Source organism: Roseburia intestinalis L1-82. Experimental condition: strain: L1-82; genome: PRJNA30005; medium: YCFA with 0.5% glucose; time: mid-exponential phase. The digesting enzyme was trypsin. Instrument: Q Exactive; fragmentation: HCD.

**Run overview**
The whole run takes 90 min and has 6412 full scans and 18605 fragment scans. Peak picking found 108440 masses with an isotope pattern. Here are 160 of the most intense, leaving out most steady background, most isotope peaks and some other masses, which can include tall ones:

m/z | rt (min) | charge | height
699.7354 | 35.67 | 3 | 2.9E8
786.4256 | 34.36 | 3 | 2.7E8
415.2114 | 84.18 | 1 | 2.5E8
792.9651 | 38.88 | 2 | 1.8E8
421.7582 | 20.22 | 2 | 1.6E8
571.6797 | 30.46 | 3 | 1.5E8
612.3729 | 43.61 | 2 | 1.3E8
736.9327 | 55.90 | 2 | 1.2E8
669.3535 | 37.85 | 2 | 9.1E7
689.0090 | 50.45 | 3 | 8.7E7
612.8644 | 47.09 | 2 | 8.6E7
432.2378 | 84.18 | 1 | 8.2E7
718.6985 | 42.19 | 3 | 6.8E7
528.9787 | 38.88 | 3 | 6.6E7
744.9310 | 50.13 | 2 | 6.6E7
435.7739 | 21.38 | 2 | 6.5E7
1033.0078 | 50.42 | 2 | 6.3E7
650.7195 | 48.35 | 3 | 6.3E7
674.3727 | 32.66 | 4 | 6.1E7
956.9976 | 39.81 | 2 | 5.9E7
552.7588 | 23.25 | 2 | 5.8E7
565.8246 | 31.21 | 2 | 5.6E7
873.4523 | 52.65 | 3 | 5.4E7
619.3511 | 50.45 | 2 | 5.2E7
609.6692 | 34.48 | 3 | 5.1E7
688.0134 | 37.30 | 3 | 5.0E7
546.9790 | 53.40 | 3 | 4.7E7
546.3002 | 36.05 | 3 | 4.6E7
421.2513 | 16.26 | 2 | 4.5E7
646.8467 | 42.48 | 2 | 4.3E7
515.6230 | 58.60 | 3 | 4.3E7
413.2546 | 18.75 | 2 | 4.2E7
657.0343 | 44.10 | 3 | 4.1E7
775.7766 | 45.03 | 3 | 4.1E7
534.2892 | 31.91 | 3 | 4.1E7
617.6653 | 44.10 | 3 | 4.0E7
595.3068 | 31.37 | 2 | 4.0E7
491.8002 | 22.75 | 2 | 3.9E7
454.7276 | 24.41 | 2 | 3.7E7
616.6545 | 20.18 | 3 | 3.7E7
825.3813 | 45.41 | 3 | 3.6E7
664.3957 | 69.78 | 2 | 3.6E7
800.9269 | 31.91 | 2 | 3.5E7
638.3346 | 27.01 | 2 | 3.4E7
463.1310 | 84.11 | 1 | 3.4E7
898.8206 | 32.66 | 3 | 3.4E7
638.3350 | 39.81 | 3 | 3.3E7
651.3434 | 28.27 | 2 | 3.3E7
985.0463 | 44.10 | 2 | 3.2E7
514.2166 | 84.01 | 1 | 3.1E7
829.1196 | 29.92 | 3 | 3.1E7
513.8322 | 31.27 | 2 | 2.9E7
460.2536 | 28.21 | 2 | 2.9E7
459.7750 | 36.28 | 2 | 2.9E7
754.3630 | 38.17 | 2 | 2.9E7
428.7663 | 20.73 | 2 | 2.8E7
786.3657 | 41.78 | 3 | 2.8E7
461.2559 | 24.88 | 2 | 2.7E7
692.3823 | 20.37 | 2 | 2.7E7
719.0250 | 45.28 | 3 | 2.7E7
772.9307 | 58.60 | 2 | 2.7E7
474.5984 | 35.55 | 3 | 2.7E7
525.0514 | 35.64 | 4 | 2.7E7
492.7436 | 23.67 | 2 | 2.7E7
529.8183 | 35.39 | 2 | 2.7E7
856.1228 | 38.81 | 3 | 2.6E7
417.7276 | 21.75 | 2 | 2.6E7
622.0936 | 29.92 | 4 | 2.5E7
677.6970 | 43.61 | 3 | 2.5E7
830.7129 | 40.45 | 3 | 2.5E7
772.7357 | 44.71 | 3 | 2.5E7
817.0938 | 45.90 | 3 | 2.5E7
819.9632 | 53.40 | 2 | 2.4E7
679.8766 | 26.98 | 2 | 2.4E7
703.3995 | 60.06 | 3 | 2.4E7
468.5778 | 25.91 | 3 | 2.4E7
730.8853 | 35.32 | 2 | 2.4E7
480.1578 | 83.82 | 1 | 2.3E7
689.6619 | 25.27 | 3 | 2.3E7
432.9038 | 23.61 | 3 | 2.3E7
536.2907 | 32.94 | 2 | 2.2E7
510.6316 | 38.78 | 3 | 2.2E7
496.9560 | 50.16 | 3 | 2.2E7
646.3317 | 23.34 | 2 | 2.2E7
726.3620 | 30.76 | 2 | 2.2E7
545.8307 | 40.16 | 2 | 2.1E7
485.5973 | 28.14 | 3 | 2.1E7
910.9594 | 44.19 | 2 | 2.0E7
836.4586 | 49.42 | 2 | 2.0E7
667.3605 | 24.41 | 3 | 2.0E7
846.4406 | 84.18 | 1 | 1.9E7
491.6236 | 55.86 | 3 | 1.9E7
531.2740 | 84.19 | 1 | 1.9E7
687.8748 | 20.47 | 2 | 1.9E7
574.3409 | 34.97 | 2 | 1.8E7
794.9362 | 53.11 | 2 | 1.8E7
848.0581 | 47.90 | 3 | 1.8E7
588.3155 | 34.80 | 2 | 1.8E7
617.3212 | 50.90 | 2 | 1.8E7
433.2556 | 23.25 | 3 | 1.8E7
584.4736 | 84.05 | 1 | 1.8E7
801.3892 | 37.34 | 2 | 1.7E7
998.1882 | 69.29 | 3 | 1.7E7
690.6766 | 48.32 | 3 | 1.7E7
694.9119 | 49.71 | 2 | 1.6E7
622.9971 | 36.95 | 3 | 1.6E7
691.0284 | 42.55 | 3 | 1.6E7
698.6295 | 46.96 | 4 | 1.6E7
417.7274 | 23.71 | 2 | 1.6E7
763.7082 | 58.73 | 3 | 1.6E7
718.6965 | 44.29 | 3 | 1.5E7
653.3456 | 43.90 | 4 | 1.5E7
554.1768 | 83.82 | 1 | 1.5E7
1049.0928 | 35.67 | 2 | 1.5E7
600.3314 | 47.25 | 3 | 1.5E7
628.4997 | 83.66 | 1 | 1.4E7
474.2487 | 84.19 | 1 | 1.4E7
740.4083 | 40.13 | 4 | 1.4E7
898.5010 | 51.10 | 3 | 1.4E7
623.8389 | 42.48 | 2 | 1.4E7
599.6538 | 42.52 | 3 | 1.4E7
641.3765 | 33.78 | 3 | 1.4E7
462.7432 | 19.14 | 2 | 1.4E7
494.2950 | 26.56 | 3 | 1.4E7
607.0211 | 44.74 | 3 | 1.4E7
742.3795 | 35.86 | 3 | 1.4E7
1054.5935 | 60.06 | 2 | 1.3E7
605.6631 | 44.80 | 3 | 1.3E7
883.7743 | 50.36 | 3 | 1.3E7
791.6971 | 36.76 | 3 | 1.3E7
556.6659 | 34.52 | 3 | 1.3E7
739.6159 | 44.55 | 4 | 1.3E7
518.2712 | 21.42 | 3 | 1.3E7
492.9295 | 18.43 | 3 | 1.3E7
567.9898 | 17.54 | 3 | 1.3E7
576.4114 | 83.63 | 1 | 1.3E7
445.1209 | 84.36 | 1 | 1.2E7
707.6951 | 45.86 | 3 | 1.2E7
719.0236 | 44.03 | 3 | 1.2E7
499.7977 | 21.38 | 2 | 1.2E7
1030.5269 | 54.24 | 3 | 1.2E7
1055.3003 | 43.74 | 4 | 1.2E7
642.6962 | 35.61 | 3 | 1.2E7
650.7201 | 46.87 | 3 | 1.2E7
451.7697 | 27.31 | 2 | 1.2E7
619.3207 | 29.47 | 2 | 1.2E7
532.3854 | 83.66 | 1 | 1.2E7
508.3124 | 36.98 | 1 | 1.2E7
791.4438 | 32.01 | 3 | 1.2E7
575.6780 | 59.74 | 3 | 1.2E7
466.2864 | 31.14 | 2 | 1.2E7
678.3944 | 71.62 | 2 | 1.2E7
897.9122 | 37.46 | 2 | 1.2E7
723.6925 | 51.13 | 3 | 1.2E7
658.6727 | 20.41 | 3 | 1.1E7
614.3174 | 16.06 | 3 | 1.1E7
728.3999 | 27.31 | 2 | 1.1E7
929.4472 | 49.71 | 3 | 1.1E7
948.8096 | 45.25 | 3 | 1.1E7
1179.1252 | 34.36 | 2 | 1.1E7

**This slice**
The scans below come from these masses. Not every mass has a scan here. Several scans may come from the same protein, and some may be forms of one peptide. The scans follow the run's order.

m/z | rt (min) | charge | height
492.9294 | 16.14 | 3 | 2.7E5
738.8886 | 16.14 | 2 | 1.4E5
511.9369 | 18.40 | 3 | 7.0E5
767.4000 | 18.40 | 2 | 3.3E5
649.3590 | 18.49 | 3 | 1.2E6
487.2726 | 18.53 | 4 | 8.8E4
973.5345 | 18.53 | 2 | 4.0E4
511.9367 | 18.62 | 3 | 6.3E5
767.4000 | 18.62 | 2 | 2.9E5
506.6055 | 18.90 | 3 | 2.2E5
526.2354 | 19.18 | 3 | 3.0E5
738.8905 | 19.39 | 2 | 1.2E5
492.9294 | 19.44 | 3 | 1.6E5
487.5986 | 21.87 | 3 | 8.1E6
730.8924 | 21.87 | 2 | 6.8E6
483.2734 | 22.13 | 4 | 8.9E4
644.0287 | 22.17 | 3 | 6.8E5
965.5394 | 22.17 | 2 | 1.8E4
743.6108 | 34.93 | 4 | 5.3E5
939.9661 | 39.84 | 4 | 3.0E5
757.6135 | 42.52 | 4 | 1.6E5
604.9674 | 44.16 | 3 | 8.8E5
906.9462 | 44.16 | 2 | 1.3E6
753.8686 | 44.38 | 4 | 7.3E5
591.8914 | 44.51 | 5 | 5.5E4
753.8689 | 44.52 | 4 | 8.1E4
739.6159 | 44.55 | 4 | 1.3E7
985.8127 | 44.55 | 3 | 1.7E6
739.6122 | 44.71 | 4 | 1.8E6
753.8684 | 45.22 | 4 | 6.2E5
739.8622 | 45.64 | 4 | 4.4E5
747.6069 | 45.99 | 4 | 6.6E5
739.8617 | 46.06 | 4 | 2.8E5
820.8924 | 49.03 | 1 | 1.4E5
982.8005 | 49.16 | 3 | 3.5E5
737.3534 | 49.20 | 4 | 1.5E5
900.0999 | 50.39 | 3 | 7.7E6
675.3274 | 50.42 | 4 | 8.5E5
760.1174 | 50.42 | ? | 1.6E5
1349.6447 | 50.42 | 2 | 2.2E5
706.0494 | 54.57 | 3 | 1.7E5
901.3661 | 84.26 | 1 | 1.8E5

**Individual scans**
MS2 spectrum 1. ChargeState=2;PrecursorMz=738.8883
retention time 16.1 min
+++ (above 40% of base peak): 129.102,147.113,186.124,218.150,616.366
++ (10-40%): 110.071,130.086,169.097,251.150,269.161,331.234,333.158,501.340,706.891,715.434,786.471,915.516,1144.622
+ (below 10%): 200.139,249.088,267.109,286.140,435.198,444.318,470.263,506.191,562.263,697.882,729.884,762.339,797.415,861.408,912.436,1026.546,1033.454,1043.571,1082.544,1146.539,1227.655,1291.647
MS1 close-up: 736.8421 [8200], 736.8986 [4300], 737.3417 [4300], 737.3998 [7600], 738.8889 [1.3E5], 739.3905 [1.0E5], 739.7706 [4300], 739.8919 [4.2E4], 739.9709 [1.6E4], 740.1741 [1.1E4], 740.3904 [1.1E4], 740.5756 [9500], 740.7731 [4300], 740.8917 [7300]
Possible peptides:
1. GKM(ox)TQEAVDGILAK (99%)
Marked peaks:
129.102 y1-18
130.086 y1-17
147.113 y1
169.097 b2-17
186.124 b2
200.139 y2-18
218.150 y2
249.088 int. M(ox)T
269.161 b3-64
286.140 int. AVD
331.234 y3
333.158 b3
444.318 y4
501.340 y5
506.191 int. M(ox)TQE
562.263 b5
616.366 y6
706.891 precursor-64^2
715.434 y7
729.884 precursor-18^2
762.339 b7
786.471 y8
797.415 b8-64
861.408 b8
912.436 b9-64
915.516 y9
1026.546 y10-17
1033.454 b10
1043.571 y10
1082.544 b11-64
1144.622 y11
1146.539 b11
1227.655 y12-64
1291.647 y12

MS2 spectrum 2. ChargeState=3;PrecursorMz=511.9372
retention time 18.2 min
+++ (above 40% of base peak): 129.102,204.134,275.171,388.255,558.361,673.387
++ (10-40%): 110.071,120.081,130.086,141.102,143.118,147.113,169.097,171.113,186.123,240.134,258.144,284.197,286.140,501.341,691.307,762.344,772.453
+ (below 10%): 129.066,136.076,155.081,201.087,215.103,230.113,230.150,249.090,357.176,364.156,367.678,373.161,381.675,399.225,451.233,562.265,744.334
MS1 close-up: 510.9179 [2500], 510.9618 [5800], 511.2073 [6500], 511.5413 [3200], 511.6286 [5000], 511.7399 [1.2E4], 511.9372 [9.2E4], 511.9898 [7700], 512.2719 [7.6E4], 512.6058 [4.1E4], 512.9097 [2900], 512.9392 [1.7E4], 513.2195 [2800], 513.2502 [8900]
Possible peptides: no reliable match

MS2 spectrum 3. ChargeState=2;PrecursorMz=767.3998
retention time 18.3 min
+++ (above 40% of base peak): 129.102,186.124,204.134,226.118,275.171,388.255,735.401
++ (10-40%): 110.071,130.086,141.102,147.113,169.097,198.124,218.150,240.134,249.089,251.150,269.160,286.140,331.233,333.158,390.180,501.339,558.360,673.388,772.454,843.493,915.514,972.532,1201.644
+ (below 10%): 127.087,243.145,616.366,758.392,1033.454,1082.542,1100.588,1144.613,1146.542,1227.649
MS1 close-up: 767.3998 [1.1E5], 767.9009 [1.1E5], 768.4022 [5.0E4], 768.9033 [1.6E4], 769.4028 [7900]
Possible peptides: no peptide assigned

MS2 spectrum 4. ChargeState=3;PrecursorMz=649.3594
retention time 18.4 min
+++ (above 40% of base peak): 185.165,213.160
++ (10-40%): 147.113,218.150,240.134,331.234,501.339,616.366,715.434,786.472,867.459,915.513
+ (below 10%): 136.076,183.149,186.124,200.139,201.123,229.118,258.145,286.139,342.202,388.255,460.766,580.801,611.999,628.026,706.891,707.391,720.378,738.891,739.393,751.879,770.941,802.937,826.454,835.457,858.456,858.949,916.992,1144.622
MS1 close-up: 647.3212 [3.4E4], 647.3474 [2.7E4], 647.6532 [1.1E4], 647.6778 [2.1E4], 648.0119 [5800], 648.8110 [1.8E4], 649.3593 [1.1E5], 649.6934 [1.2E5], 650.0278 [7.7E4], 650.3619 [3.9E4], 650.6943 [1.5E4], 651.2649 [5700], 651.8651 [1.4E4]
Against scan 1, this peptide measures about 469.29 Da heavier. Shared peaks include that scan's y2, y3, y5, y6, y7, y8, y9 and y11.
Possible peptides:
1. LVEKGKM(ox)TQEAVDGILAK (99%)
Marked peaks:
147.113 y1
185.165 a2
186.124 int. KG
200.139 y2-18
201.123 y2-17
213.160 b2
218.150 y2
229.118 int. VE
240.134 int. EK-18
258.145 int. EK
286.139 int. AVD
331.234 y3
342.202 b3
501.339 y5
580.801 b10^2
616.366 y6
628.026 precursor-64^3
706.891 y14-64^2
707.391 y14-64^2 iso1
715.434 y7
738.891 y14^2
739.393 y14^2 iso1
751.879 b14^2
770.941 y15-64^2
786.472 y8
802.937 y15^2
835.457 y16-64^2
858.456 y16-18^2
858.949 y16-17^2
867.459 y16^2
915.513 y9
916.992 y17^2
1144.622 y11

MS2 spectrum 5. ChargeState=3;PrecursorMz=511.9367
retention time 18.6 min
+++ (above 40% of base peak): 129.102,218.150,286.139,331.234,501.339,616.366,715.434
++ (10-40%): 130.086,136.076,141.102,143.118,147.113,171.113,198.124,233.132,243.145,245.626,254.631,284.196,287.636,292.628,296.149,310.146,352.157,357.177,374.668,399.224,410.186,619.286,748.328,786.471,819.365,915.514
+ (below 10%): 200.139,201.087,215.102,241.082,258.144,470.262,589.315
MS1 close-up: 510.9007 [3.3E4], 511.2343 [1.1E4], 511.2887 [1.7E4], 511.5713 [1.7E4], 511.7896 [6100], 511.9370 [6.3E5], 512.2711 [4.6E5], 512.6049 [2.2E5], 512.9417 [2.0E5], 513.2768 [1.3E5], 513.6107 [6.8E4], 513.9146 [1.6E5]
Relative to scan 1, the neutral mass is about 57.03 Da heavier. Recurring here: that scan's y1, y2, y3, y5, y6, y7, y8 and y9. Shifted by that mass: that scan's b2 to 243.145, b5 to 619.286, b7 to 819.365.
Possible peptides:
1. GK(cam)M(ox)TQEAVDGILAK (50%)
2. (cam)-GKM(ox)TQEAVDGILAK (20%)
3. another sequence or form (30%)
Marked peaks, taking the likeliest candidate:
129.102 y1-18
130.086 y1-17
143.118 int. AV-28
147.113 y1
171.113 int. AV
200.139 y2-18
201.087 int. EA
215.102 int. VD
218.150 y2
243.145 b2
284.196 int. GIL
286.139 int. AVD
310.146 b5^2
331.234 y3
374.668 b6^2
399.224 int. DGIL
410.186 b7^2
501.339 y5
616.366 y6
619.286 b5
715.434 y7
748.328 b6
786.471 y8
819.365 b7
915.514 y9

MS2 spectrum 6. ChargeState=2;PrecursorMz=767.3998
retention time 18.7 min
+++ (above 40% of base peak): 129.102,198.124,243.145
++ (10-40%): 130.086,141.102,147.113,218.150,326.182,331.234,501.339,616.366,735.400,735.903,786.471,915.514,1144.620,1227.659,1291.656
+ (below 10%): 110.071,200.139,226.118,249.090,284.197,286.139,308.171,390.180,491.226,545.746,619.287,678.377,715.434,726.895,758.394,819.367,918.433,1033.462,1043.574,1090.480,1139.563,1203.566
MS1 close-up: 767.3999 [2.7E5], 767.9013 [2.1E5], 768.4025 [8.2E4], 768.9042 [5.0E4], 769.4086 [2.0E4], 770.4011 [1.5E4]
Possible peptides:
1. (cam)-GKM(ox)TQEAVDGILAK (45%)
2. GK(cam)M(ox)TQEAVDGILAK (30%)
3. another sequence or form (25%)
Marked peaks, taking the likeliest candidate:
129.102 y1-18
130.086 y1-17
147.113 y1
200.139 y2-18
218.150 y2
226.118 b2-17
243.145 b2
249.090 int. M(ox)T
284.197 int. GIL
286.139 int. AVD
326.182 b3-64
331.234 y3
390.180 b3
491.226 b4
501.339 y5
545.746 b10^2
616.366 y6
619.287 b5
715.434 y7
735.400 precursor-64^2
735.903 precursor-64^2 iso1
758.394 precursor-18^2
786.471 y8
819.367 b7
915.514 y9
918.433 b8
1033.462 b9
1043.574 y10
1090.480 b10
1139.563 b11-64
1144.620 y11
1203.566 b11
1227.659 y12-64
1291.656 y12

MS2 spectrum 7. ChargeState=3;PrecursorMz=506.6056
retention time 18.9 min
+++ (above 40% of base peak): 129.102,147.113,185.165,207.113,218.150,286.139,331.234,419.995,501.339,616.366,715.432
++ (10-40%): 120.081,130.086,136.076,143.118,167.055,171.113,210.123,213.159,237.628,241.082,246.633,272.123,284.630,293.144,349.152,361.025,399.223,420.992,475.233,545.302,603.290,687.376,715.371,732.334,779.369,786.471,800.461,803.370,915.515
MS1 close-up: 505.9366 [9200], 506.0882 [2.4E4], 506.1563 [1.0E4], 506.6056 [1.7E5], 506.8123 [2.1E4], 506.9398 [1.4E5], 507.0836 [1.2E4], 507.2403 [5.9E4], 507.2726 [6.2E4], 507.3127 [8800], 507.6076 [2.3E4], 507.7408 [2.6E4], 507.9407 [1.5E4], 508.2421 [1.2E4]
Possible peptides:
1. GK(cam)MTQEAVDGILAK (40%)
2. (cam)-GKMTQEAVDGILAK (30%)
3. GKM(cam)TQEAVDGILAK (5%)
4. another sequence or form (25%)
Marked peaks, taking the likeliest candidate:
129.102 y1-18
130.086 y1-17
143.118 int. AV-28
147.113 y1
171.113 int. AV
218.150 y2
272.123 int. VDG
286.139 int. AVD
293.144 b5-18^2
331.234 y3
399.223 int. DGIL
475.233 b4
501.339 y5
603.290 b5
616.366 y6
715.432 y7
732.334 b6
786.471 y8
803.370 b7
915.515 y9

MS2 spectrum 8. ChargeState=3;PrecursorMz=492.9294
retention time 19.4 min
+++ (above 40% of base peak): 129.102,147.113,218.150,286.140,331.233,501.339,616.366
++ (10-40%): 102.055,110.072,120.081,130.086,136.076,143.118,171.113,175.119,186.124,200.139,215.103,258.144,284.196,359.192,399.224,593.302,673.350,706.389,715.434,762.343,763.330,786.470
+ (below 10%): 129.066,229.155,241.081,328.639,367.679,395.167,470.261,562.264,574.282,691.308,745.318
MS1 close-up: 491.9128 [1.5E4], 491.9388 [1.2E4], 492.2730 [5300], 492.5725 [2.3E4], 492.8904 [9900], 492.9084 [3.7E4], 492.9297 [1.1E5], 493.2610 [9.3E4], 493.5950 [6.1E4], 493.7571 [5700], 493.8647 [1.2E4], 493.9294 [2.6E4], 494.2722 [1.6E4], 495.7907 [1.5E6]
The same neutral mass as scan 1, at another charge, but 3 min later. The peaks in common include scan 1's b7, y1, y2, y3, y5, y6, y7 and y8.
Possible peptides:
1. GKM(ox)TQEAVDGILAK (99%)
Marked peaks:
102.055 immonium E
129.102 y1-18
130.086 y1-17
143.118 int. AV-28
147.113 y1
171.113 int. AV
186.124 b2
200.139 y2-18
215.103 int. VD
218.150 y2
284.196 int. GIL
286.140 int. AVD
331.233 y3
399.224 int. DGIL
501.339 y5
562.264 b5
616.366 y6
691.308 b6
715.434 y7
745.318 b7-17
762.343 b7
786.470 y8

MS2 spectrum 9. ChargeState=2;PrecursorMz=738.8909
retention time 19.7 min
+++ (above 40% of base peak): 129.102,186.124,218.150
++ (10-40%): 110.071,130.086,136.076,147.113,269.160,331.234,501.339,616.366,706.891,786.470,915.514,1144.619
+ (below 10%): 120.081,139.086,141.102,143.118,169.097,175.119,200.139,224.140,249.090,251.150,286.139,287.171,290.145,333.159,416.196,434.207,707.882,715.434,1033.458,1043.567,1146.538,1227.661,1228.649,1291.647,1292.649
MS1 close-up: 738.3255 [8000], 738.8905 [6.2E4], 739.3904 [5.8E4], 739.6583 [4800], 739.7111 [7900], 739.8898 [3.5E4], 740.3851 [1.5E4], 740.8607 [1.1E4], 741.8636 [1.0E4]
Same neutral mass as scan 8, at another charge and at about the same time. The peaks in common include that scan's b2, y1, y2, y3, y5, y6, y7 and y8.
Possible peptides:
1. GKM(ox)TQEAVDGILAK (99%)
Marked peaks:
129.102 y1-18
130.086 y1-17
147.113 y1
169.097 b2-17
186.124 b2
200.139 y2-18
218.150 y2
249.090 int. M(ox)T
269.160 b3-64
286.139 int. AVD
331.234 y3
333.159 b3
416.196 b4-18
434.207 b4
501.339 y5
616.366 y6
706.891 precursor-64^2
715.434 y7
786.470 y8
915.514 y9
1033.458 b10
1043.567 y10
1144.619 y11
1146.538 b11
1227.661 y12-64
1291.647 y12
1292.649 y12 iso1

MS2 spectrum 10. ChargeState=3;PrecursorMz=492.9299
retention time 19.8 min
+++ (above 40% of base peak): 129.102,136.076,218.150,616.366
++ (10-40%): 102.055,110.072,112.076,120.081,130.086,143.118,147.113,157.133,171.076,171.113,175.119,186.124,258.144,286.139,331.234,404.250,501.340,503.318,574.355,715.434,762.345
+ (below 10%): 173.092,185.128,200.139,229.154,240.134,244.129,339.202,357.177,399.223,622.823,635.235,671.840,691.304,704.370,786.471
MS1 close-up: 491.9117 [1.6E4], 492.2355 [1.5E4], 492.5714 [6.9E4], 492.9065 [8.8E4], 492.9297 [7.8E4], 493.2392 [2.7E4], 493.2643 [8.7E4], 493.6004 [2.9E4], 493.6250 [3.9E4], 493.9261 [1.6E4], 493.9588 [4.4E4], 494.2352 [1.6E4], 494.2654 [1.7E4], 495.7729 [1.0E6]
Same neutral mass as scan 9, at another charge and at about the same time. The peaks in common include that scan's b2, y1, y2, y3, y5, y6, y7 and y8.
Possible peptides:
1. GKM(ox)TQEAVDGILAK (99%)
Marked peaks:
102.055 immonium E
129.102 y1-18
130.086 y1-17
147.113 y1
186.124 b2
200.139 y2-18
218.150 y2
286.139 int. AVD
331.234 y3
399.223 int. DGIL
501.340 y5
616.366 y6
691.304 b6
715.434 y7
762.345 b7
786.471 y8

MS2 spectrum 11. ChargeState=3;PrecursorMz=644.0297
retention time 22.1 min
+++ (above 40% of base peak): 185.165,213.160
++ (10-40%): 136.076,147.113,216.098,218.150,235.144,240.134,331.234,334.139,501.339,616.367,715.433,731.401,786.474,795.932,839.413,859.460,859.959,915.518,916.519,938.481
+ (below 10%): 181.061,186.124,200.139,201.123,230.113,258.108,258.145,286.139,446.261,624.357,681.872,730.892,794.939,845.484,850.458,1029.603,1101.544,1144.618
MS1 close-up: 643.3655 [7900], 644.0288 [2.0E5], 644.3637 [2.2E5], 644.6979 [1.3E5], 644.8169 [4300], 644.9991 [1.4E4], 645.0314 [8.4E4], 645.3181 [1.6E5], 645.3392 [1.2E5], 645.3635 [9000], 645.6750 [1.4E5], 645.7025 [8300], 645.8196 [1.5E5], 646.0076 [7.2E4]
Relative to scan 4, this peptide measures about 15.99 Da lighter. Recurring here: that scan's y1, y2, y3, y5, y6, y7, y8 and y9. Shifted by that mass, divided by the ion's charge: that scan's y14^2 to 730.892, y15^2 to 794.939, y16^2 to 859.460.
Possible peptides:
1. LVEKGKMTQEAVDGILAK (99%)
Marked peaks:
147.113 y1
185.165 a2
186.124 int. KG
200.139 y2-18
201.123 y2-17
213.160 b2
218.150 y2
230.113 int. TQ
240.134 int. EK-18
258.108 int. QE
258.145 int. EK
286.139 int. AVD
331.234 y3
501.339 y5
616.367 y6
715.433 y7
730.892 y14^2
786.474 y8
794.939 y15^2
850.458 y16-18^2
859.460 y16^2
859.959 y16^2 iso1
915.518 y9

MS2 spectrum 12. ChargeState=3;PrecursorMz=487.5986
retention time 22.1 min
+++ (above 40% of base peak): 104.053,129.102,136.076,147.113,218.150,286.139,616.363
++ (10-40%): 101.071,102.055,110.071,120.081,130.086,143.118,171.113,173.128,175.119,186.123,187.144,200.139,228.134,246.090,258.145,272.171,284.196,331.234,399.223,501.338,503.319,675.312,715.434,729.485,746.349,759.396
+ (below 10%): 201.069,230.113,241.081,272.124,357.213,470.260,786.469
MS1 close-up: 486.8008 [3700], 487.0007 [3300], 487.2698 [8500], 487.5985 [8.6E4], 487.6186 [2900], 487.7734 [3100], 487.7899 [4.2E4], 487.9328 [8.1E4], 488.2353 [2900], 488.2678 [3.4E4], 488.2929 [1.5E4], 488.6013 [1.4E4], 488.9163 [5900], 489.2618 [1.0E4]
Compared with scan 1, this peptide measures about 15.99 Da lighter. The peaks in common include that scan's b2, y1, y2, y3, y5, y6, y7 and y8. Moved by the same mass: scan 1's b7 to 746.349.
Possible peptides:
1. GKMTQEAVDGILAK (99%)
Marked peaks:
101.071 immonium Q
102.055 immonium E
104.053 immonium M
129.102 y1-18
130.086 y1-17
143.118 int. AV-28
147.113 y1
171.113 int. AV
186.123 b2
200.139 y2-18
218.150 y2
230.113 int. TQ
272.124 int. VDG
284.196 int. GIL
286.139 int. AVD
331.234 y3
399.223 int. DGIL
501.338 y5
616.363 y6
675.312 b6
715.434 y7
746.349 b7
786.469 y8

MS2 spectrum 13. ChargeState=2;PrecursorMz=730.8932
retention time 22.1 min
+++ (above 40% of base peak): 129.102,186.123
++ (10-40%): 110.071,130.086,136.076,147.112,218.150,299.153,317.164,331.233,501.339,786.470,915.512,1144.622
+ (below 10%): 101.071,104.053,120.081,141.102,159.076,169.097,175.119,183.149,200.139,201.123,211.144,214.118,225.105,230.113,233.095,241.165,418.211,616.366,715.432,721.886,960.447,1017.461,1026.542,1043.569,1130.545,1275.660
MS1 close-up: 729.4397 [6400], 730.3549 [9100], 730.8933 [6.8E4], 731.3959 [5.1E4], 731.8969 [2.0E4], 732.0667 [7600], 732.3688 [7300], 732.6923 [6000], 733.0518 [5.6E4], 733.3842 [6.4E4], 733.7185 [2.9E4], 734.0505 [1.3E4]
The same neutral mass as scan 12, in a different charge state and at about the same time. Shared peaks include that scan's b2, y1, y2, y3, y5, y6, y7 and y8.
Possible peptides:
1. GKMTQEAVDGILAK (99%)
Marked peaks:
101.071 immonium Q
104.053 immonium M
129.102 y1-18
130.086 y1-17
147.112 y1
169.097 b2-17
186.123 b2
200.139 y2-18
201.123 y2-17
218.150 y2
230.113 int. TQ
233.095 int. MT
299.153 b3-18
317.164 b3
331.233 y3
418.211 b4
501.339 y5
616.366 y6
715.432 y7
721.886 precursor-18^2
786.470 y8
915.512 y9
960.447 b9
1017.461 b10
1026.542 y10-17
1043.569 y10
1130.545 b11
1144.622 y11
1275.660 y12

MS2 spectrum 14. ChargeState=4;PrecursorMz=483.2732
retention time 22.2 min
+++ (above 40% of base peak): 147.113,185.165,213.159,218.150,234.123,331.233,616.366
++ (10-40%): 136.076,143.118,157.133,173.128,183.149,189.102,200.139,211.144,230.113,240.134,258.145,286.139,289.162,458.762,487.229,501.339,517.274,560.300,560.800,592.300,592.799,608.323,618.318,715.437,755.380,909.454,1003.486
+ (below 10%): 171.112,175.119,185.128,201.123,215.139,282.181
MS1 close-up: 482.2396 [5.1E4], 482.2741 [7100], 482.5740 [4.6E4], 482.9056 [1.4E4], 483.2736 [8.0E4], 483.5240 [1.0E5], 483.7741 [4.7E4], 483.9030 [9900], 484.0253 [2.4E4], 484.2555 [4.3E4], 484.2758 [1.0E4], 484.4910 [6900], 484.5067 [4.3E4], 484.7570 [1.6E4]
The same neutral mass as scan 11, in a different charge state and at about the same time. The peaks in common include scan 11's b2, y1, y2, y3, y5, y6 and y7.
Possible peptides:
1. LVEKGKMTQEAVDGILAK (90%)
Marked peaks:
143.118 int. AV-28
147.113 y1
157.133 int. LA-28
171.112 int. AV
185.128 int. LA
185.165 a2
200.139 y2-18
201.123 y2-17
213.159 b2
218.150 y2
230.113 int. TQ
240.134 int. EK-18
258.145 int. EK
286.139 int. AVD
331.233 y3
501.339 y5
608.323 b11^2
616.366 y6
715.437 y7

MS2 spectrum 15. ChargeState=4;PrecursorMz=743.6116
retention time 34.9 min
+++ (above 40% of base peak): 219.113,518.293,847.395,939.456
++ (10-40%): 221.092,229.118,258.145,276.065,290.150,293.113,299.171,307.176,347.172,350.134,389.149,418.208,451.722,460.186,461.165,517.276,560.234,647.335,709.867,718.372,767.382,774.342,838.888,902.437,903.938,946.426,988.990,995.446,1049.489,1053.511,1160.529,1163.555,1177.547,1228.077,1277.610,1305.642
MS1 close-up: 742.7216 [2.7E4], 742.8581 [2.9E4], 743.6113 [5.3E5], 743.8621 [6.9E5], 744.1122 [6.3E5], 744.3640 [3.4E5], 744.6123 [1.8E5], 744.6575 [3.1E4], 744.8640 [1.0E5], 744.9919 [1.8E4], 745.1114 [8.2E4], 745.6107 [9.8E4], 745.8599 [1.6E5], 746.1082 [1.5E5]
Possible peptides:
1. AFAQVEGYEVALC(cam)DIKQEW(ox)AEGGKEK (75%)
2. another sequence or form (25%)
Marked peaks:
219.113 b2
221.092 int. GY
229.118 int. VE
258.145 y2-18
276.065 int. C(cam)D
290.150 b3
293.113 int. YE
299.171 int. AQV
347.172 int. FAQ
350.134 int. EGY
389.149 int. LC(cam)D
418.208 b4
451.722 y8-18^2
460.186 int. QEW(ox)
517.276 b5
518.293 y5
647.335 y6
709.867 y12^2
718.372 y7
767.382 y13^2
838.888 y14-17^2
847.395 y14^2
902.437 y8-18
903.938 y15^2
939.456 y16^2
988.990 y17^2
995.446 b9
1049.489 y9
1053.511 y18^2
1160.529 y10-17
1163.555 y20^2
1177.547 y10
1228.077 y21^2
1277.610 y22^2
1305.642 y11

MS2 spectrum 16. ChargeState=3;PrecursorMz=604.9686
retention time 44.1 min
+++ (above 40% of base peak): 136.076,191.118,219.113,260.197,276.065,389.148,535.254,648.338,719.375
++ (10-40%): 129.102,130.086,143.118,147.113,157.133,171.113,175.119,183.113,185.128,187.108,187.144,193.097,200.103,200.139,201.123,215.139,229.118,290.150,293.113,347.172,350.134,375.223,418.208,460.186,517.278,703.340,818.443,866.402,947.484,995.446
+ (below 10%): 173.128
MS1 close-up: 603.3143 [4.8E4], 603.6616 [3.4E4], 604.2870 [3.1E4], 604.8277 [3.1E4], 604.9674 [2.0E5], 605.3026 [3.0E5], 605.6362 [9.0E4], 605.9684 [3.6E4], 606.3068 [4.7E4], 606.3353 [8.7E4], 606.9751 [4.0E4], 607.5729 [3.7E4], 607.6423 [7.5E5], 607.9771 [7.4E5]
Possible peptides:
1. AFAQVEGYEVALC(cam)DIK (99%)
Marked peaks:
129.102 y1-18
130.086 y1-17
136.076 immonium Y
143.118 int. VA-28
147.113 y1
157.133 int. AL-28
171.113 int. VA
185.128 int. AL
191.118 a2
200.103 int. AQ
201.123 int. VE-28
219.113 b2
229.118 int. VE
260.197 y2
276.065 int. C(cam)D
290.150 b3
293.113 int. YE
347.172 int. FAQ
350.134 int. EGY
375.223 y3
389.148 int. LC(cam)D
418.208 b4
460.186 int. ALC(cam)D
517.278 b5
535.254 y4
648.338 y5
703.340 b7
719.375 y6
818.443 y7
866.402 b8
947.484 y8
995.446 b9

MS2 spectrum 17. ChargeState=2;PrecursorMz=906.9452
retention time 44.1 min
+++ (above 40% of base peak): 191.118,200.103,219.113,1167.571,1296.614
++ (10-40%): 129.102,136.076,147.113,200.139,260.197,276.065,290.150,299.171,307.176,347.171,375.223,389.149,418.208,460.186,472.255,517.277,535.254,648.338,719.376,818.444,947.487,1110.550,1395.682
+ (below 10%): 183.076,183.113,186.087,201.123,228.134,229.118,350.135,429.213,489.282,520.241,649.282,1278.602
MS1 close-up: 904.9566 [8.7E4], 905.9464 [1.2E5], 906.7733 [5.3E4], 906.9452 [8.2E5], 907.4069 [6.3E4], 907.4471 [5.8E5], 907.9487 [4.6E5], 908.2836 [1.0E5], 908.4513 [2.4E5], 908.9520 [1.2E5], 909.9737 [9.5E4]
The same neutral mass as scan 16, at another charge and at about the same time. The peaks in common include that scan's y1, y2, y3, y4, y5, y6, y7 and y8.
Possible peptides:
1. AFAQVEGYEVALC(cam)DIK (99%)
Marked peaks:
129.102 y1-18
136.076 immonium Y
147.113 y1
191.118 a2
200.103 int. AQ
200.139 int. QV-28
201.123 int. VE-28
219.113 b2
228.134 int. QV
229.118 int. VE
260.197 y2
276.065 int. C(cam)D
290.150 b3
299.171 int. AQV
347.171 int. FAQ
350.135 int. EGY
375.223 y3
389.149 int. LC(cam)D
418.208 b4
460.186 int. ALC(cam)D
489.282 a5
517.277 b5
535.254 y4
648.338 y5
719.376 y6
818.444 y7
947.487 y8
1110.550 y9
1167.571 y10
1278.602 y11-18
1296.614 y11
1395.682 y12

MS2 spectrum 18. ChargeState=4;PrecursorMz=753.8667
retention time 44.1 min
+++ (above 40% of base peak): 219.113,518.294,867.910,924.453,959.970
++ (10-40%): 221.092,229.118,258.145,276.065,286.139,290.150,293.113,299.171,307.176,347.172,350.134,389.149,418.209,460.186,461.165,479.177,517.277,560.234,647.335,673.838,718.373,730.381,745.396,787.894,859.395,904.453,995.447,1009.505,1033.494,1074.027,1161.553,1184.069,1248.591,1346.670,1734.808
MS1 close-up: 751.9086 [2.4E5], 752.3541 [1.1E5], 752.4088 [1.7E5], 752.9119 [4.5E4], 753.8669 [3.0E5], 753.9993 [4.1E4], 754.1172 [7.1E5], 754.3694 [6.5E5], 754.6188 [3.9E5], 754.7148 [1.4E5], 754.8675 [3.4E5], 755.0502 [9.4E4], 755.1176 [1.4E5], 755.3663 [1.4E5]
Relative to scan 16, this peptide measures about 1199.55 Da heavier. The peaks in common include that scan's b2, b3, b4, b5 and b9. Moved by the same mass: scan 16's y1 to 1346.670 (y11 here), y4 to 1734.808 (y14 here).
Possible peptides:
1. AFAQVEGYEVALC(cam)DIK(cam)QEWAEGGKEK (90%)
Marked peaks:
219.113 b2
221.092 int. GY
229.118 int. VE
258.145 y2-18
276.065 int. C(cam)D
286.139 int. VEG
290.150 b3
293.113 int. YE
299.171 int. AQV
347.172 int. FAQ
350.134 int. EGY
389.149 int. LC(cam)D
418.209 b4
460.186 int. ALC(cam)D
479.177 int. EGYE
517.277 b5
518.294 y5
647.335 y6
673.838 y11^2
718.373 y7
730.381 y12^2
787.894 y13^2
859.395 y14-17^2
867.910 y14^2
904.453 y8
924.453 y15^2
959.970 y16^2
995.447 b9
1009.505 y17^2
1033.494 y9
1074.027 y18^2
1161.553 y10
1184.069 y20^2
1248.591 y21^2
1346.670 y11
1734.808 y14

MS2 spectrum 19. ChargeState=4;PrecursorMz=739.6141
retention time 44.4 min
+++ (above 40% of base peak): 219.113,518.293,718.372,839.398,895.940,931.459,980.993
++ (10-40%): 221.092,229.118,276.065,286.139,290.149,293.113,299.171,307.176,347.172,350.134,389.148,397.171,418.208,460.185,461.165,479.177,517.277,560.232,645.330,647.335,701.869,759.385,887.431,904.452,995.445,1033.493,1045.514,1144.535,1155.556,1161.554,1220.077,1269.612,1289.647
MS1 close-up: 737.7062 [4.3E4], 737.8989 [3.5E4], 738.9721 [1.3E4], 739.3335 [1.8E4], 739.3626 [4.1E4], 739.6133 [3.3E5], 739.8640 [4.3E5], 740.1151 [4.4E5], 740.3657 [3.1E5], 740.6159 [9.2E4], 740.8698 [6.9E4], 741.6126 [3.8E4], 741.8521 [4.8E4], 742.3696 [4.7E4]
Relative to scan 18, the neutral mass is about 57.01 Da lighter. Recurring here: scan 18's b5, b9, y5, y6, y7, y8, y9 and y10. Shifted by that mass, divided by the ion's charge: scan 18's y11 to 1289.647, y11^2 to 645.330, y12^2 to 701.869, y13^2 to 759.385, y14^2 to 839.398.
Possible peptides:
1. AFAQVEGYEVALC(cam)DIKQEWAEGGKEK (99%)
Marked peaks:
219.113 b2
221.092 int. GY
229.118 int. VE
276.065 int. C(cam)D
286.139 int. VEG
290.149 b3
293.113 int. YE
299.171 int. AQV
347.172 int. FAQ
350.134 int. EGY
389.148 int. LC(cam)D
418.208 b4
460.185 int. ALC(cam)D
479.177 int. EGYE
517.277 b5
518.293 y5
645.330 y11^2
647.335 y6
701.869 y12^2
718.372 y7
759.385 y13^2
839.398 y14^2
887.431 y8-17
895.940 y15^2
904.452 y8
931.459 y16^2
980.993 y17^2
995.445 b9
1033.493 y9
1045.514 y18^2
1144.535 y10-17
1155.556 y20^2
1161.554 y10
1220.077 y21^2
1269.612 y22^2
1289.647 y11

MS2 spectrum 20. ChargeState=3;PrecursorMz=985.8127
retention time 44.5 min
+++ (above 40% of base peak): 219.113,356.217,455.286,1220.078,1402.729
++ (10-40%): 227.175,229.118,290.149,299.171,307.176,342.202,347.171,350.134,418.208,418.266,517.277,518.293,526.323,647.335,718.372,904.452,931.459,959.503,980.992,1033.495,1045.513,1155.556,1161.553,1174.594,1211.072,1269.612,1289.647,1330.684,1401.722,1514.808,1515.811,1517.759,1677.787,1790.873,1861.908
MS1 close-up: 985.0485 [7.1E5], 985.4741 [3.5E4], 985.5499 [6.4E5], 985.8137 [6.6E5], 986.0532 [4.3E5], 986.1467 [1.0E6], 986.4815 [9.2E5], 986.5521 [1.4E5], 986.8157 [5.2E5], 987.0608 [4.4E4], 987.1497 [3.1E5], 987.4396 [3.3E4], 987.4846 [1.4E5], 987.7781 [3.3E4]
Same neutral mass as scan 19, in a different charge state and at about the same time. Recurring here: scan 19's y10, y11, y16^2, y17^2, y18^2, y20^2, y21^2 and y22^2.
Possible peptides:
1. AFAQVEGYEVALC(cam)DIKQEWAEGGKEK (99%)
Marked peaks:
219.113 b2
229.118 int. VE
290.149 b3
299.171 int. AQV
347.171 int. FAQ
350.134 int. EGY
418.208 b4
517.277 b5
518.293 y5
647.335 y6
718.372 y7
904.452 y8
931.459 y16^2
980.992 y17^2
1033.495 y9
1045.513 y18^2
1155.556 y20^2
1161.553 y10
1220.078 y21^2
1269.612 y22^2
1289.647 y11
1402.729 y12
1517.759 y13
1677.787 y14
1790.873 y15
1861.908 y16
Probably co-isolated: LIEVIAGVNTPDETVSAIK [z=2] - b2 227.175, b3 356.217, y4 418.266, b4 455.286, y9 959.503, y11 1174.594, y13 1330.684, y14 1401.722, y15 1514.808

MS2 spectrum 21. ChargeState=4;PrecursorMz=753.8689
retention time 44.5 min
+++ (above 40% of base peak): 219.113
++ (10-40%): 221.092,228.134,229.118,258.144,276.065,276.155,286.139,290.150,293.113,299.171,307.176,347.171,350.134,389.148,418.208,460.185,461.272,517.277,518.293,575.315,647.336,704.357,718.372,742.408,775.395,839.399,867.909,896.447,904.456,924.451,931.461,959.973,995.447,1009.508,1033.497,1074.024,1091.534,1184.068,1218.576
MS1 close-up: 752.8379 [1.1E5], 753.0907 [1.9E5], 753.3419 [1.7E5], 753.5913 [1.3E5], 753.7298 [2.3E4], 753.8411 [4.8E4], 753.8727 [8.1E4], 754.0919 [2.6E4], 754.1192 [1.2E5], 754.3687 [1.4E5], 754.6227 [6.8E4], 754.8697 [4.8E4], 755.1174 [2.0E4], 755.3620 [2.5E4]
Possible peptides:
1. AFAQVEGYEVALC(cam)DIK(cam)QEWAEGGKEK (45%)
2. AFAQVEGYEVALC(cam)D(cam)IKQEWAEGGKEK (5%)
3. another sequence or form (50%)
Marked peaks, taking the likeliest candidate:
219.113 b2
221.092 int. GY
228.134 int. QV
229.118 int. VE
258.144 y2-18
276.065 int. C(cam)D
276.155 y2
286.139 int. VEG
290.150 b3
293.113 int. YE
299.171 int. AQV
347.171 int. FAQ
350.134 int. EGY
389.148 int. LC(cam)D
418.208 b4
460.185 int. ALC(cam)D
461.272 y4
517.277 b5
518.293 y5
647.336 y6
718.372 y7
867.909 y14^2
904.456 y8
924.451 y15^2
959.973 y16^2
995.447 b9
1009.508 y17^2
1033.497 y9
1074.024 y18^2
1184.068 y20^2

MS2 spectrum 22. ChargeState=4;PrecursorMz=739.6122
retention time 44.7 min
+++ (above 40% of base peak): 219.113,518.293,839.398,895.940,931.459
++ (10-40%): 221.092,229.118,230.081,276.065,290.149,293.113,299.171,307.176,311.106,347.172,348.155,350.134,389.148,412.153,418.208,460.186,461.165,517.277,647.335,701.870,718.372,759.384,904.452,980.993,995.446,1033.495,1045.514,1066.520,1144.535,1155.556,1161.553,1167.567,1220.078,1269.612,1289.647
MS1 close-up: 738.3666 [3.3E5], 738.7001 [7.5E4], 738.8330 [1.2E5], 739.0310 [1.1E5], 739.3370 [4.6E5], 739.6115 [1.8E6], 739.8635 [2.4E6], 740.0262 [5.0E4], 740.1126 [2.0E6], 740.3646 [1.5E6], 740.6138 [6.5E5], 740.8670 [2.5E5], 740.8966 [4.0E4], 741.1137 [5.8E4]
Same neutral mass as scan 20, at another charge and at about the same time. Recurring here: scan 20's y10, y11, y16^2, y17^2, y18^2, y20^2, y21^2 and y22^2.
Possible peptides:
1. AFAQVEGYEVALC(cam)DIKQEWAEGGKEK (99%)
Marked peaks:
219.113 b2
221.092 int. GY
229.118 int. VE
276.065 int. C(cam)D
290.149 b3
293.113 int. YE
299.171 int. AQV
347.172 int. FAQ
350.134 int. EGY
389.148 int. LC(cam)D
418.208 b4
460.186 int. ALC(cam)D
517.277 b5
518.293 y5
647.335 y6
701.870 y12^2
718.372 y7
759.384 y13^2
839.398 y14^2
895.940 y15^2
904.452 y8
931.459 y16^2
980.993 y17^2
995.446 b9
1033.495 y9
1045.514 y18^2
1144.535 y10-17
1155.556 y20^2
1161.553 y10
1220.078 y21^2
1269.612 y22^2
1289.647 y11

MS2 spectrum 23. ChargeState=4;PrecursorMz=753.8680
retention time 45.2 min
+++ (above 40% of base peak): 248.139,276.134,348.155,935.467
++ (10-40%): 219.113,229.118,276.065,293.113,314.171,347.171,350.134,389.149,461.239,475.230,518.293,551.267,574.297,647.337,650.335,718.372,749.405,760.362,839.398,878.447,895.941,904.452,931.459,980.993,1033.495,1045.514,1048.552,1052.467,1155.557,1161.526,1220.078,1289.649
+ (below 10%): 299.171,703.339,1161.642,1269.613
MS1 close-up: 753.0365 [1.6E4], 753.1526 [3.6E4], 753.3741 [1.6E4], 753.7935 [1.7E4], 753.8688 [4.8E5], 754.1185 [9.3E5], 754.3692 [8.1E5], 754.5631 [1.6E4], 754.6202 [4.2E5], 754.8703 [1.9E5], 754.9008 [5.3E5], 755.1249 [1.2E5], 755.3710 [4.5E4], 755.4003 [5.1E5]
Same precursor as scan 18. A modification may sit on another residue here, which would move the fragments between the two sites. Recurring here: scan 18's y5, y6, y7, y8 and y9.
Possible peptides:
1. (cam)-AFAQVEGYEVALC(cam)DIKQEWAEGGKEK (70%)
2. another sequence or form (30%)
Marked peaks:
219.113 int. FA
229.118 int. VE
248.139 a2
276.065 int. C(cam)D
276.134 b2
293.113 int. YE
299.171 int. AQV
347.171 b3
350.134 int. EGY
389.149 int. LC(cam)D
475.230 b4
518.293 y5
574.297 b5
647.337 y6
703.339 b6
718.372 y7
760.362 b7
839.398 y14^2
895.941 y15^2
904.452 y8
931.459 y16^2
980.993 y17^2
1033.495 y9
1045.514 y18^2
1052.467 b9
1155.557 y20^2
1220.078 y21^2
1269.613 y22^2
1289.649 y11

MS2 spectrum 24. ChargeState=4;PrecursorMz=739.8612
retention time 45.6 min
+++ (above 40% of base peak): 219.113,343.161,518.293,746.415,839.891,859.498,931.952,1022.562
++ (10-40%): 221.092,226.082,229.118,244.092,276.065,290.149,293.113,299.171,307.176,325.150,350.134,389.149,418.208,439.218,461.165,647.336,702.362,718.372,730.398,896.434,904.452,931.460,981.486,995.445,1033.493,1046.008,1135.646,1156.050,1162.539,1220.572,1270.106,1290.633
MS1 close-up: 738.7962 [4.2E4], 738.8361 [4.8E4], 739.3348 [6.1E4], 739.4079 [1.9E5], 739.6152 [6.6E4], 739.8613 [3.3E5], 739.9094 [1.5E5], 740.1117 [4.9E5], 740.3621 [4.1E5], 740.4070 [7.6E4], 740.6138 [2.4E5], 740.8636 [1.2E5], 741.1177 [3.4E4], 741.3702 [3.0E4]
Compared with scan 19, this peptide measures about 0.99 Da heavier. Shared peaks include that scan's b3, b4, b9, y5, y6, y7, y8 and y9. Moved by the same mass, divided by the ion's charge: scan 19's y10 to 1162.539, y11 to 1290.633, y12^2 to 702.362, y14^2 to 839.891, y15^2 to 896.434.
Possible peptides:
1. AFAQVEGYEVALC(cam)DIKQ(deam)EWAEGGKEK (99%)
Marked peaks:
219.113 b2
221.092 int. GY
226.082 int. EGG-18
229.118 int. VE
244.092 int. EGG
276.065 int. C(cam)D
290.149 b3
293.113 int. YE
299.171 int. AQV
350.134 int. EGY
389.149 int. LC(cam)D
418.208 b4
518.293 y5
647.336 y6
702.362 y12^2
718.372 y7
839.891 y14^2
896.434 y15^2
904.452 y8
931.952 y16^2
981.486 y17^2
995.445 b9
1033.493 y9
1046.008 y18^2
1156.050 y20^2
1162.539 y10
1220.572 y21^2
1270.106 y22^2
1290.633 y11

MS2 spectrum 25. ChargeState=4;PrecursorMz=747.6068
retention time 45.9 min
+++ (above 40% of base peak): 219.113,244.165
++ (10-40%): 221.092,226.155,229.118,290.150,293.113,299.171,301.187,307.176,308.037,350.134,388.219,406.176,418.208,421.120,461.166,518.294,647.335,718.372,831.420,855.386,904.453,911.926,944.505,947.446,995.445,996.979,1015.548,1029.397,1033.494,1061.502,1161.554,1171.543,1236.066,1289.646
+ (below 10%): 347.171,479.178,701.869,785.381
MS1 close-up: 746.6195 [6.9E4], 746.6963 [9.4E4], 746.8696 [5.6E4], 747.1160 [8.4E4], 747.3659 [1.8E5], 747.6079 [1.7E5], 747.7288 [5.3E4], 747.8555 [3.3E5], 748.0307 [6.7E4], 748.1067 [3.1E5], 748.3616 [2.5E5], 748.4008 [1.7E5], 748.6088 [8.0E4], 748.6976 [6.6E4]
Possible peptides: no reliable match

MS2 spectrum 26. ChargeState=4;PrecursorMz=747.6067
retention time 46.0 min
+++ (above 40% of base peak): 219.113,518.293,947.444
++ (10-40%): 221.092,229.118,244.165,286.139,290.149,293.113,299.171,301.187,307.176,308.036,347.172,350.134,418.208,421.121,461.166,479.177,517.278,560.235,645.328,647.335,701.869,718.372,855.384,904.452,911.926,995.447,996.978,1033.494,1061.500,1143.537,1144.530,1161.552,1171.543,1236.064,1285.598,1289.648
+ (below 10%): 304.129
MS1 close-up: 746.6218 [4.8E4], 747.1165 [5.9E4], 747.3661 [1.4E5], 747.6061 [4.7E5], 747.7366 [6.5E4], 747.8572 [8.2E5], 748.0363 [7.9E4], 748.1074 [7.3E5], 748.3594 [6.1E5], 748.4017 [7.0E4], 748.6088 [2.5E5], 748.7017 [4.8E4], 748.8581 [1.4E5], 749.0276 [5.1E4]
Possible peptides: none found

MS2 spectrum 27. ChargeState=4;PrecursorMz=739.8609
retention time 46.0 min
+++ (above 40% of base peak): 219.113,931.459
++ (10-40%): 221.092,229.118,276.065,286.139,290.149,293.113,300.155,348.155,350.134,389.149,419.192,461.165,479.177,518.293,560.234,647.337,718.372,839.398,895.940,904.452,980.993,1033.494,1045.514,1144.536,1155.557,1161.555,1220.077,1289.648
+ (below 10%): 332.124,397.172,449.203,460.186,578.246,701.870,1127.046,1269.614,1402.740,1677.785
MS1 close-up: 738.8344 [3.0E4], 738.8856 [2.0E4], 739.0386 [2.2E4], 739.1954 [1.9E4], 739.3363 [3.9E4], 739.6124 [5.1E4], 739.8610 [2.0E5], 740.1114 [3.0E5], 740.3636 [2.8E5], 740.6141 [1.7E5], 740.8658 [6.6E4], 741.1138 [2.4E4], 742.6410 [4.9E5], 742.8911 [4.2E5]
Same precursor as scan 24 and at about the same time. A modification may sit on another residue here, which would move the fragments between the two sites. Shared peaks include that scan's b2, b3, y5, y6, y7, y8 and y9.
Possible peptides:
1. AFAQ(deam)VEGYEVALC(cam)DIKQEWAEGGKEK (60%)
2. AFAQVEGYEVALC(cam)DIKQEWAEGGKEK picked at isotope +1 (40%)
Marked peaks, taking the likeliest candidate:
219.113 b2
221.092 int. GY
229.118 int. Q(deam)V
276.065 int. C(cam)D
286.139 int. VEG
290.149 b3
293.113 int. YE
300.155 int. AQ(deam)V
332.124 int. EGY-18
348.155 int. FAQ(deam)
350.134 int. EGY
389.149 int. LC(cam)D
419.192 b4
449.203 int. VEGY
460.186 int. ALC(cam)D
479.177 int. EGYE
518.293 y5
647.337 y6
701.870 y12^2
718.372 y7
839.398 y14^2
895.940 y15^2
904.452 y8
931.459 y16^2
980.993 y17^2
1033.494 y9
1045.514 y18^2
1127.046 y19^2
1144.536 y10-17
1161.555 y10
1269.614 y22^2
1289.648 y11
1402.740 y12
1677.785 y14

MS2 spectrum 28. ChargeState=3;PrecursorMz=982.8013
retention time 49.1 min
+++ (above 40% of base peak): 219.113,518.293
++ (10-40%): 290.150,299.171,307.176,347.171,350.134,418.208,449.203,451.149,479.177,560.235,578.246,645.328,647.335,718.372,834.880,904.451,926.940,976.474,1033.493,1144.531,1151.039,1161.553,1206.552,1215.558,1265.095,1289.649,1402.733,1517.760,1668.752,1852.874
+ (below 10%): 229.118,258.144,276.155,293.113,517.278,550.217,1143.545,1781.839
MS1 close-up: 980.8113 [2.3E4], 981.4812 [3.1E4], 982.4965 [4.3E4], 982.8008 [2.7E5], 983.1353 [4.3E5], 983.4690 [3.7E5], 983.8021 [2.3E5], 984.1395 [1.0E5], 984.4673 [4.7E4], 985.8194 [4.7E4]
Compared with scan 20, this peptide measures about 9.03 Da lighter. Shared peaks include that scan's y6, y7, y8, y9, y10, y11, y12 and y13. Shifted by that mass, divided by the ion's charge: that scan's y14 to 1668.752, y15 to 1781.839, y16 to 1852.874, y16^2 to 926.940, y17^2 to 976.474.
Possible peptides:
1. AFAQVEGYEVALC(triox)DIKQEWAEGGKEK (90%)
Marked peaks:
219.113 b2
229.118 int. VE
258.144 y2-18
276.155 y2
290.150 b3
293.113 int. YE
299.171 int. AQV
347.171 int. FAQ
350.134 int. EGY
418.208 b4
449.203 int. VEGY
451.149 int. ALC(triox)D
479.177 int. EGYE
517.278 b5
518.293 y5
645.328 y11^2
647.335 y6
718.372 y7
834.880 y14^2
904.451 y8
926.940 y16^2
976.474 y17^2
1033.493 y9
1143.545 y10-18
1144.531 y10-17
1151.039 y20^2
1161.553 y10
1215.558 y21^2
1265.095 y22^2
1289.649 y11
1402.733 y12
1517.760 y13
1668.752 y14
1781.839 y15
1852.874 y16

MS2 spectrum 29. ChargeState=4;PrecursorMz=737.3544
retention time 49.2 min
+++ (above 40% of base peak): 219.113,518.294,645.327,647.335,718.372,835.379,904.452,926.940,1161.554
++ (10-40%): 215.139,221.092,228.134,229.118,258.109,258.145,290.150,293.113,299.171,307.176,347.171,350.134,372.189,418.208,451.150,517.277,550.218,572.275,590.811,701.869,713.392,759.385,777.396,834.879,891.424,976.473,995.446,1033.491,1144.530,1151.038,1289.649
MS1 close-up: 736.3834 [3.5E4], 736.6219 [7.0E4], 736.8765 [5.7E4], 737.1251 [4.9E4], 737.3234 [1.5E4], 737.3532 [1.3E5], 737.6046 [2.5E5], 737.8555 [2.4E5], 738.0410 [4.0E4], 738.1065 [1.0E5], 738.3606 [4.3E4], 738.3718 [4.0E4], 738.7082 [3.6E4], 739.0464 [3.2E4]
Same neutral mass as scan 28, in a different charge state and at about the same time. The peaks in common include that scan's y9, y10, y11, y11^2, y14^2, y16^2, y17^2 and y20^2.
Possible peptides:
1. AFAQVEGYEVALC(triox)DIKQEWAEGGKEK (90%)
Marked peaks:
219.113 b2
221.092 int. GY
228.134 int. QV
229.118 int. VE
258.109 int. QE
258.145 y2-18
290.150 b3
293.113 int. YE
299.171 int. AQV
347.171 int. FAQ
350.134 int. EGY
372.189 int. EGGK
418.208 b4
451.150 int. ALC(triox)D
517.277 b5
518.294 y5
572.275 y10-18^2
645.327 y11^2
647.335 y6
701.869 y12^2
718.372 y7
759.385 y13^2
834.879 y14^2
835.379 y14^2 iso1
891.424 y15^2
904.452 y8
926.940 y16^2
976.473 y17^2
995.446 b9
1033.491 y9
1144.530 y10-17
1151.038 y20^2
1161.554 y10
1289.649 y11

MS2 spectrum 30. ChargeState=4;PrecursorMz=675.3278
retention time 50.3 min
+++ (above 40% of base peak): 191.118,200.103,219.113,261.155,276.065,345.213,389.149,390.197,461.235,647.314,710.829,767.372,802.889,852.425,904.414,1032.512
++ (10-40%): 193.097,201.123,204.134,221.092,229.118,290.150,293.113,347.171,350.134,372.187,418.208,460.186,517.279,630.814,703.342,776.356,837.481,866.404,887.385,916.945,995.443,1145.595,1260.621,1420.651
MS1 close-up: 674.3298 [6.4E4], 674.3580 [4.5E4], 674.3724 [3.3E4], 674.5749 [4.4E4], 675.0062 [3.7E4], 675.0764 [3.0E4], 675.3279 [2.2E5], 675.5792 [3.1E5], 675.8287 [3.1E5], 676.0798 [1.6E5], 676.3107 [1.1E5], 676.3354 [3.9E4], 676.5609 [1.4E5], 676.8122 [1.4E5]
Relative to scan 20, the neutral mass is about 257.13 Da lighter. Shared peaks include that scan's b2, b3, b4 and b5. Shifted by that mass: that scan's y5 to 261.155 (y3 here), y6 to 390.197 (y4 here), y7 to 461.235 (y5 here), y8 to 647.314 (y6 here), y9 to 776.356 (y7 here).
Possible peptides:
1. AFAQVEGYEVALC(cam)DIKQEWAEGGK (99%)
Marked peaks:
191.118 a2
193.097 int. GY-28
200.103 int. AQ
201.123 int. VE-28
204.134 y2
219.113 b2
221.092 int. GY
229.118 int. VE
261.155 y3
276.065 int. C(cam)D
290.150 b3
293.113 int. YE
347.171 int. FAQ
350.134 int. EGY
372.187 y4-18
389.149 int. LC(cam)D
390.197 y4
418.208 b4
460.186 int. ALC(cam)D
461.235 y5
517.279 b5
630.814 y11^2
647.314 y6
703.342 b7
710.829 y12^2
767.372 y13^2
776.356 y7
802.889 y14^2
852.425 y15^2
866.404 b8
887.385 y8-17
904.414 y8
916.945 y16^2
995.443 b9
1032.512 y9
1145.595 y10
1260.621 y11
1420.651 y12

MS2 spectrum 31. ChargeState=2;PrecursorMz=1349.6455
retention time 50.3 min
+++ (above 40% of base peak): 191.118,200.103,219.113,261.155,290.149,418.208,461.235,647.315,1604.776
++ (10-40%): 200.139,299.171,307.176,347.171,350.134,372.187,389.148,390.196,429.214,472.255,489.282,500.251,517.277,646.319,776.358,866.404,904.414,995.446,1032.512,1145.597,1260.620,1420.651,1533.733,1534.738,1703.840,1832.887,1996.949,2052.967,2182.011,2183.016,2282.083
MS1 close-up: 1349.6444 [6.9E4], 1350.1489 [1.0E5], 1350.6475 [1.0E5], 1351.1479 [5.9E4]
The same neutral mass as scan 30, at another charge and at about the same time. Recurring here: scan 30's y5, y6, y7, y8, y9, y10, y11 and y12.
Possible peptides:
1. AFAQVEGYEVALC(cam)DIKQEWAEGGK (99%)
Marked peaks:
191.118 a2
200.103 int. AQ
219.113 b2
261.155 y3
290.149 b3
299.171 int. AQV
347.171 int. FAQ
350.134 int. EGY
372.187 y4-18
389.148 int. LC(cam)D
390.196 y4
418.208 b4
461.235 y5
489.282 a5
500.251 b5-17
517.277 b5
646.319 b6
647.315 y6
776.358 y7
866.404 b8
904.414 y8
995.446 b9
1032.512 y9
1145.597 y10
1260.620 y11
1420.651 y12
1533.733 y13
1534.738 y13 iso1
1604.776 y14
1703.840 y15
1832.887 y16
2052.967 y18
2182.011 y19
2183.016 y19 iso1

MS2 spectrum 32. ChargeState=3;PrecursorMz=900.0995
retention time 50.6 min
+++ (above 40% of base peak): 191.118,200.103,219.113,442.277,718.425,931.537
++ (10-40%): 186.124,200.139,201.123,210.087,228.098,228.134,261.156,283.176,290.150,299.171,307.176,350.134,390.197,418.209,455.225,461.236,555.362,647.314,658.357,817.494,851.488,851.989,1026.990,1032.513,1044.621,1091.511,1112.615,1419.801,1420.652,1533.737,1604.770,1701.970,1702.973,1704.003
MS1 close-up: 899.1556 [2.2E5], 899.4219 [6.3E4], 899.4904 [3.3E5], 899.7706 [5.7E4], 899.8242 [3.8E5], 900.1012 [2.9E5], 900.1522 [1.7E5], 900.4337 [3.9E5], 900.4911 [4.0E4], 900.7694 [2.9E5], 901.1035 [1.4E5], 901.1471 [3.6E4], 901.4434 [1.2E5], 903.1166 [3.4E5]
Same neutral mass as scan 31, in a different charge state and at about the same time. Recurring here: scan 31's y3, y4, y5, y6, y9, y12, y13 and y14.
Possible peptides:
1. AFAQVEGYEVALC(cam)DIKQEWAEGGK (99%)
Marked peaks:
186.124 y2-18
191.118 a2
200.103 int. AQ
200.139 int. QV-28
219.113 b2
228.134 int. QV
261.156 y3
290.150 b3
299.171 int. AQV
350.134 int. EGY
390.197 y4
418.209 b4
461.236 y5
647.314 y6
1026.990 y18^2
1032.513 y9
1091.511 y19^2
1420.652 y12
1533.737 y13
1604.770 y14
Probably co-isolated: GTSAGVSYSIAPGKFEVLNVYIPAVR [z=3] - y4 442.277, y5 555.362, y6 718.425, y7 817.494, y8 931.537, y9 1044.621, y12 1419.801, y15 1701.970

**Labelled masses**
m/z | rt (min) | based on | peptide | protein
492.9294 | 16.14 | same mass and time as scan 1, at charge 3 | GKM(ox)TQEAVDGILAK | hbd
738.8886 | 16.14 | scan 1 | GKM(ox)TQEAVDGILAK | hbd
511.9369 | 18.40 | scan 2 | not assigned | -
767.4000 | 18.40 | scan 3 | not assigned | -
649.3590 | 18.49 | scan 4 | LVEKGKM(ox)TQEAVDGILAK | hbd
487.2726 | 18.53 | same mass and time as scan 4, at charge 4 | LVEKGKM(ox)TQEAVDGILAK | hbd
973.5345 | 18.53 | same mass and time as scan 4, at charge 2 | LVEKGKM(ox)TQEAVDGILAK | hbd
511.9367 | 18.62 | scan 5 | GK(cam)M(ox)TQEAVDGILAK (uncertain) | hbd, if the peptide is right
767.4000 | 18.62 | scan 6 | (cam)-GKM(ox)TQEAVDGILAK (only a guess) | hbd, if the peptide is right
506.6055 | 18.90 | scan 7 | GK(cam)MTQEAVDGILAK (only a guess) | hbd, if the peptide is right
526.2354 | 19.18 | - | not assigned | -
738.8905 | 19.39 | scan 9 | GKM(ox)TQEAVDGILAK | hbd
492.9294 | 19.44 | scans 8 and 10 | GKM(ox)TQEAVDGILAK | hbd
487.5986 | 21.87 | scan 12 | GKMTQEAVDGILAK | hbd
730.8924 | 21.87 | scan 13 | GKMTQEAVDGILAK | hbd
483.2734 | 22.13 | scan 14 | LVEKGKMTQEAVDGILAK | hbd
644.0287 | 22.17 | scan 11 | LVEKGKMTQEAVDGILAK | hbd
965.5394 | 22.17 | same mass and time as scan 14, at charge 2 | LVEKGKMTQEAVDGILAK | hbd
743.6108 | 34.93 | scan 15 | AFAQVEGYEVALC(cam)DIKQEW(ox)AEGGKEK (uncertain) | hbd, if the peptide is right
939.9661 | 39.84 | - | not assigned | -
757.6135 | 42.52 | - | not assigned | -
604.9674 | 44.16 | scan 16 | AFAQVEGYEVALC(cam)DIK | hbd
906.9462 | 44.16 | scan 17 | AFAQVEGYEVALC(cam)DIK | hbd
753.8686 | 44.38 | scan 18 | AFAQVEGYEVALC(cam)DIK(cam)QEWAEGGKEK | hbd
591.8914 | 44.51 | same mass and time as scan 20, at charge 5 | AFAQVEGYEVALC(cam)DIKQEWAEGGKEK | hbd
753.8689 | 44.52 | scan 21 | AFAQVEGYEVALC(cam)DIK(cam)QEWAEGGKEK (only a guess) | hbd, if the peptide is right
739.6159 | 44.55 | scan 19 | AFAQVEGYEVALC(cam)DIKQEWAEGGKEK | hbd
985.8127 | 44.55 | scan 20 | AFAQVEGYEVALC(cam)DIKQEWAEGGKEK | hbd
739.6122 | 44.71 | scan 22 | AFAQVEGYEVALC(cam)DIKQEWAEGGKEK | hbd
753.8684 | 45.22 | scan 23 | (cam)-AFAQVEGYEVALC(cam)DIKQEWAEGGKEK (uncertain) | hbd, if the peptide is right
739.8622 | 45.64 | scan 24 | AFAQVEGYEVALC(cam)DIKQ(deam)EWAEGGKEK | hbd
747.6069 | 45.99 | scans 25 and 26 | not assigned | -
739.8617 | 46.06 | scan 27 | AFAQ(deam)VEGYEVALC(cam)DIKQEWAEGGKEK (uncertain) | hbd
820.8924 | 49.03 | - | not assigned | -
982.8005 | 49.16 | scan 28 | AFAQVEGYEVALC(triox)DIKQEWAEGGKEK | hbd
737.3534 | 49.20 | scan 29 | AFAQVEGYEVALC(triox)DIKQEWAEGGKEK | hbd
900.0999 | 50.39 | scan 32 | AFAQVEGYEVALC(cam)DIKQEWAEGGK | hbd
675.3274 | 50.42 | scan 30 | AFAQVEGYEVALC(cam)DIKQEWAEGGK | hbd
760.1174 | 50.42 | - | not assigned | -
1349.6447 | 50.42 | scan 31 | AFAQVEGYEVALC(cam)DIKQEWAEGGK | hbd
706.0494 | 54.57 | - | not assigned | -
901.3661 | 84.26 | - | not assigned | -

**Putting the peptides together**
- Scans 1, 4, 8, 9, 10, 11, 12, 13, 14, 16, 17, 18, 19, 20, 22, 24, 27, 28, 29, 30, 31 and 32: 5 peptides of 3-hydroxybutyryl-CoA dehydrogenase (hbd, A0AAQ2UA55). These scans cover residues 18-43 and 51-68 of its 290 residues. Scans 5, 6, 7, 15, 21 and 23 may belong here too.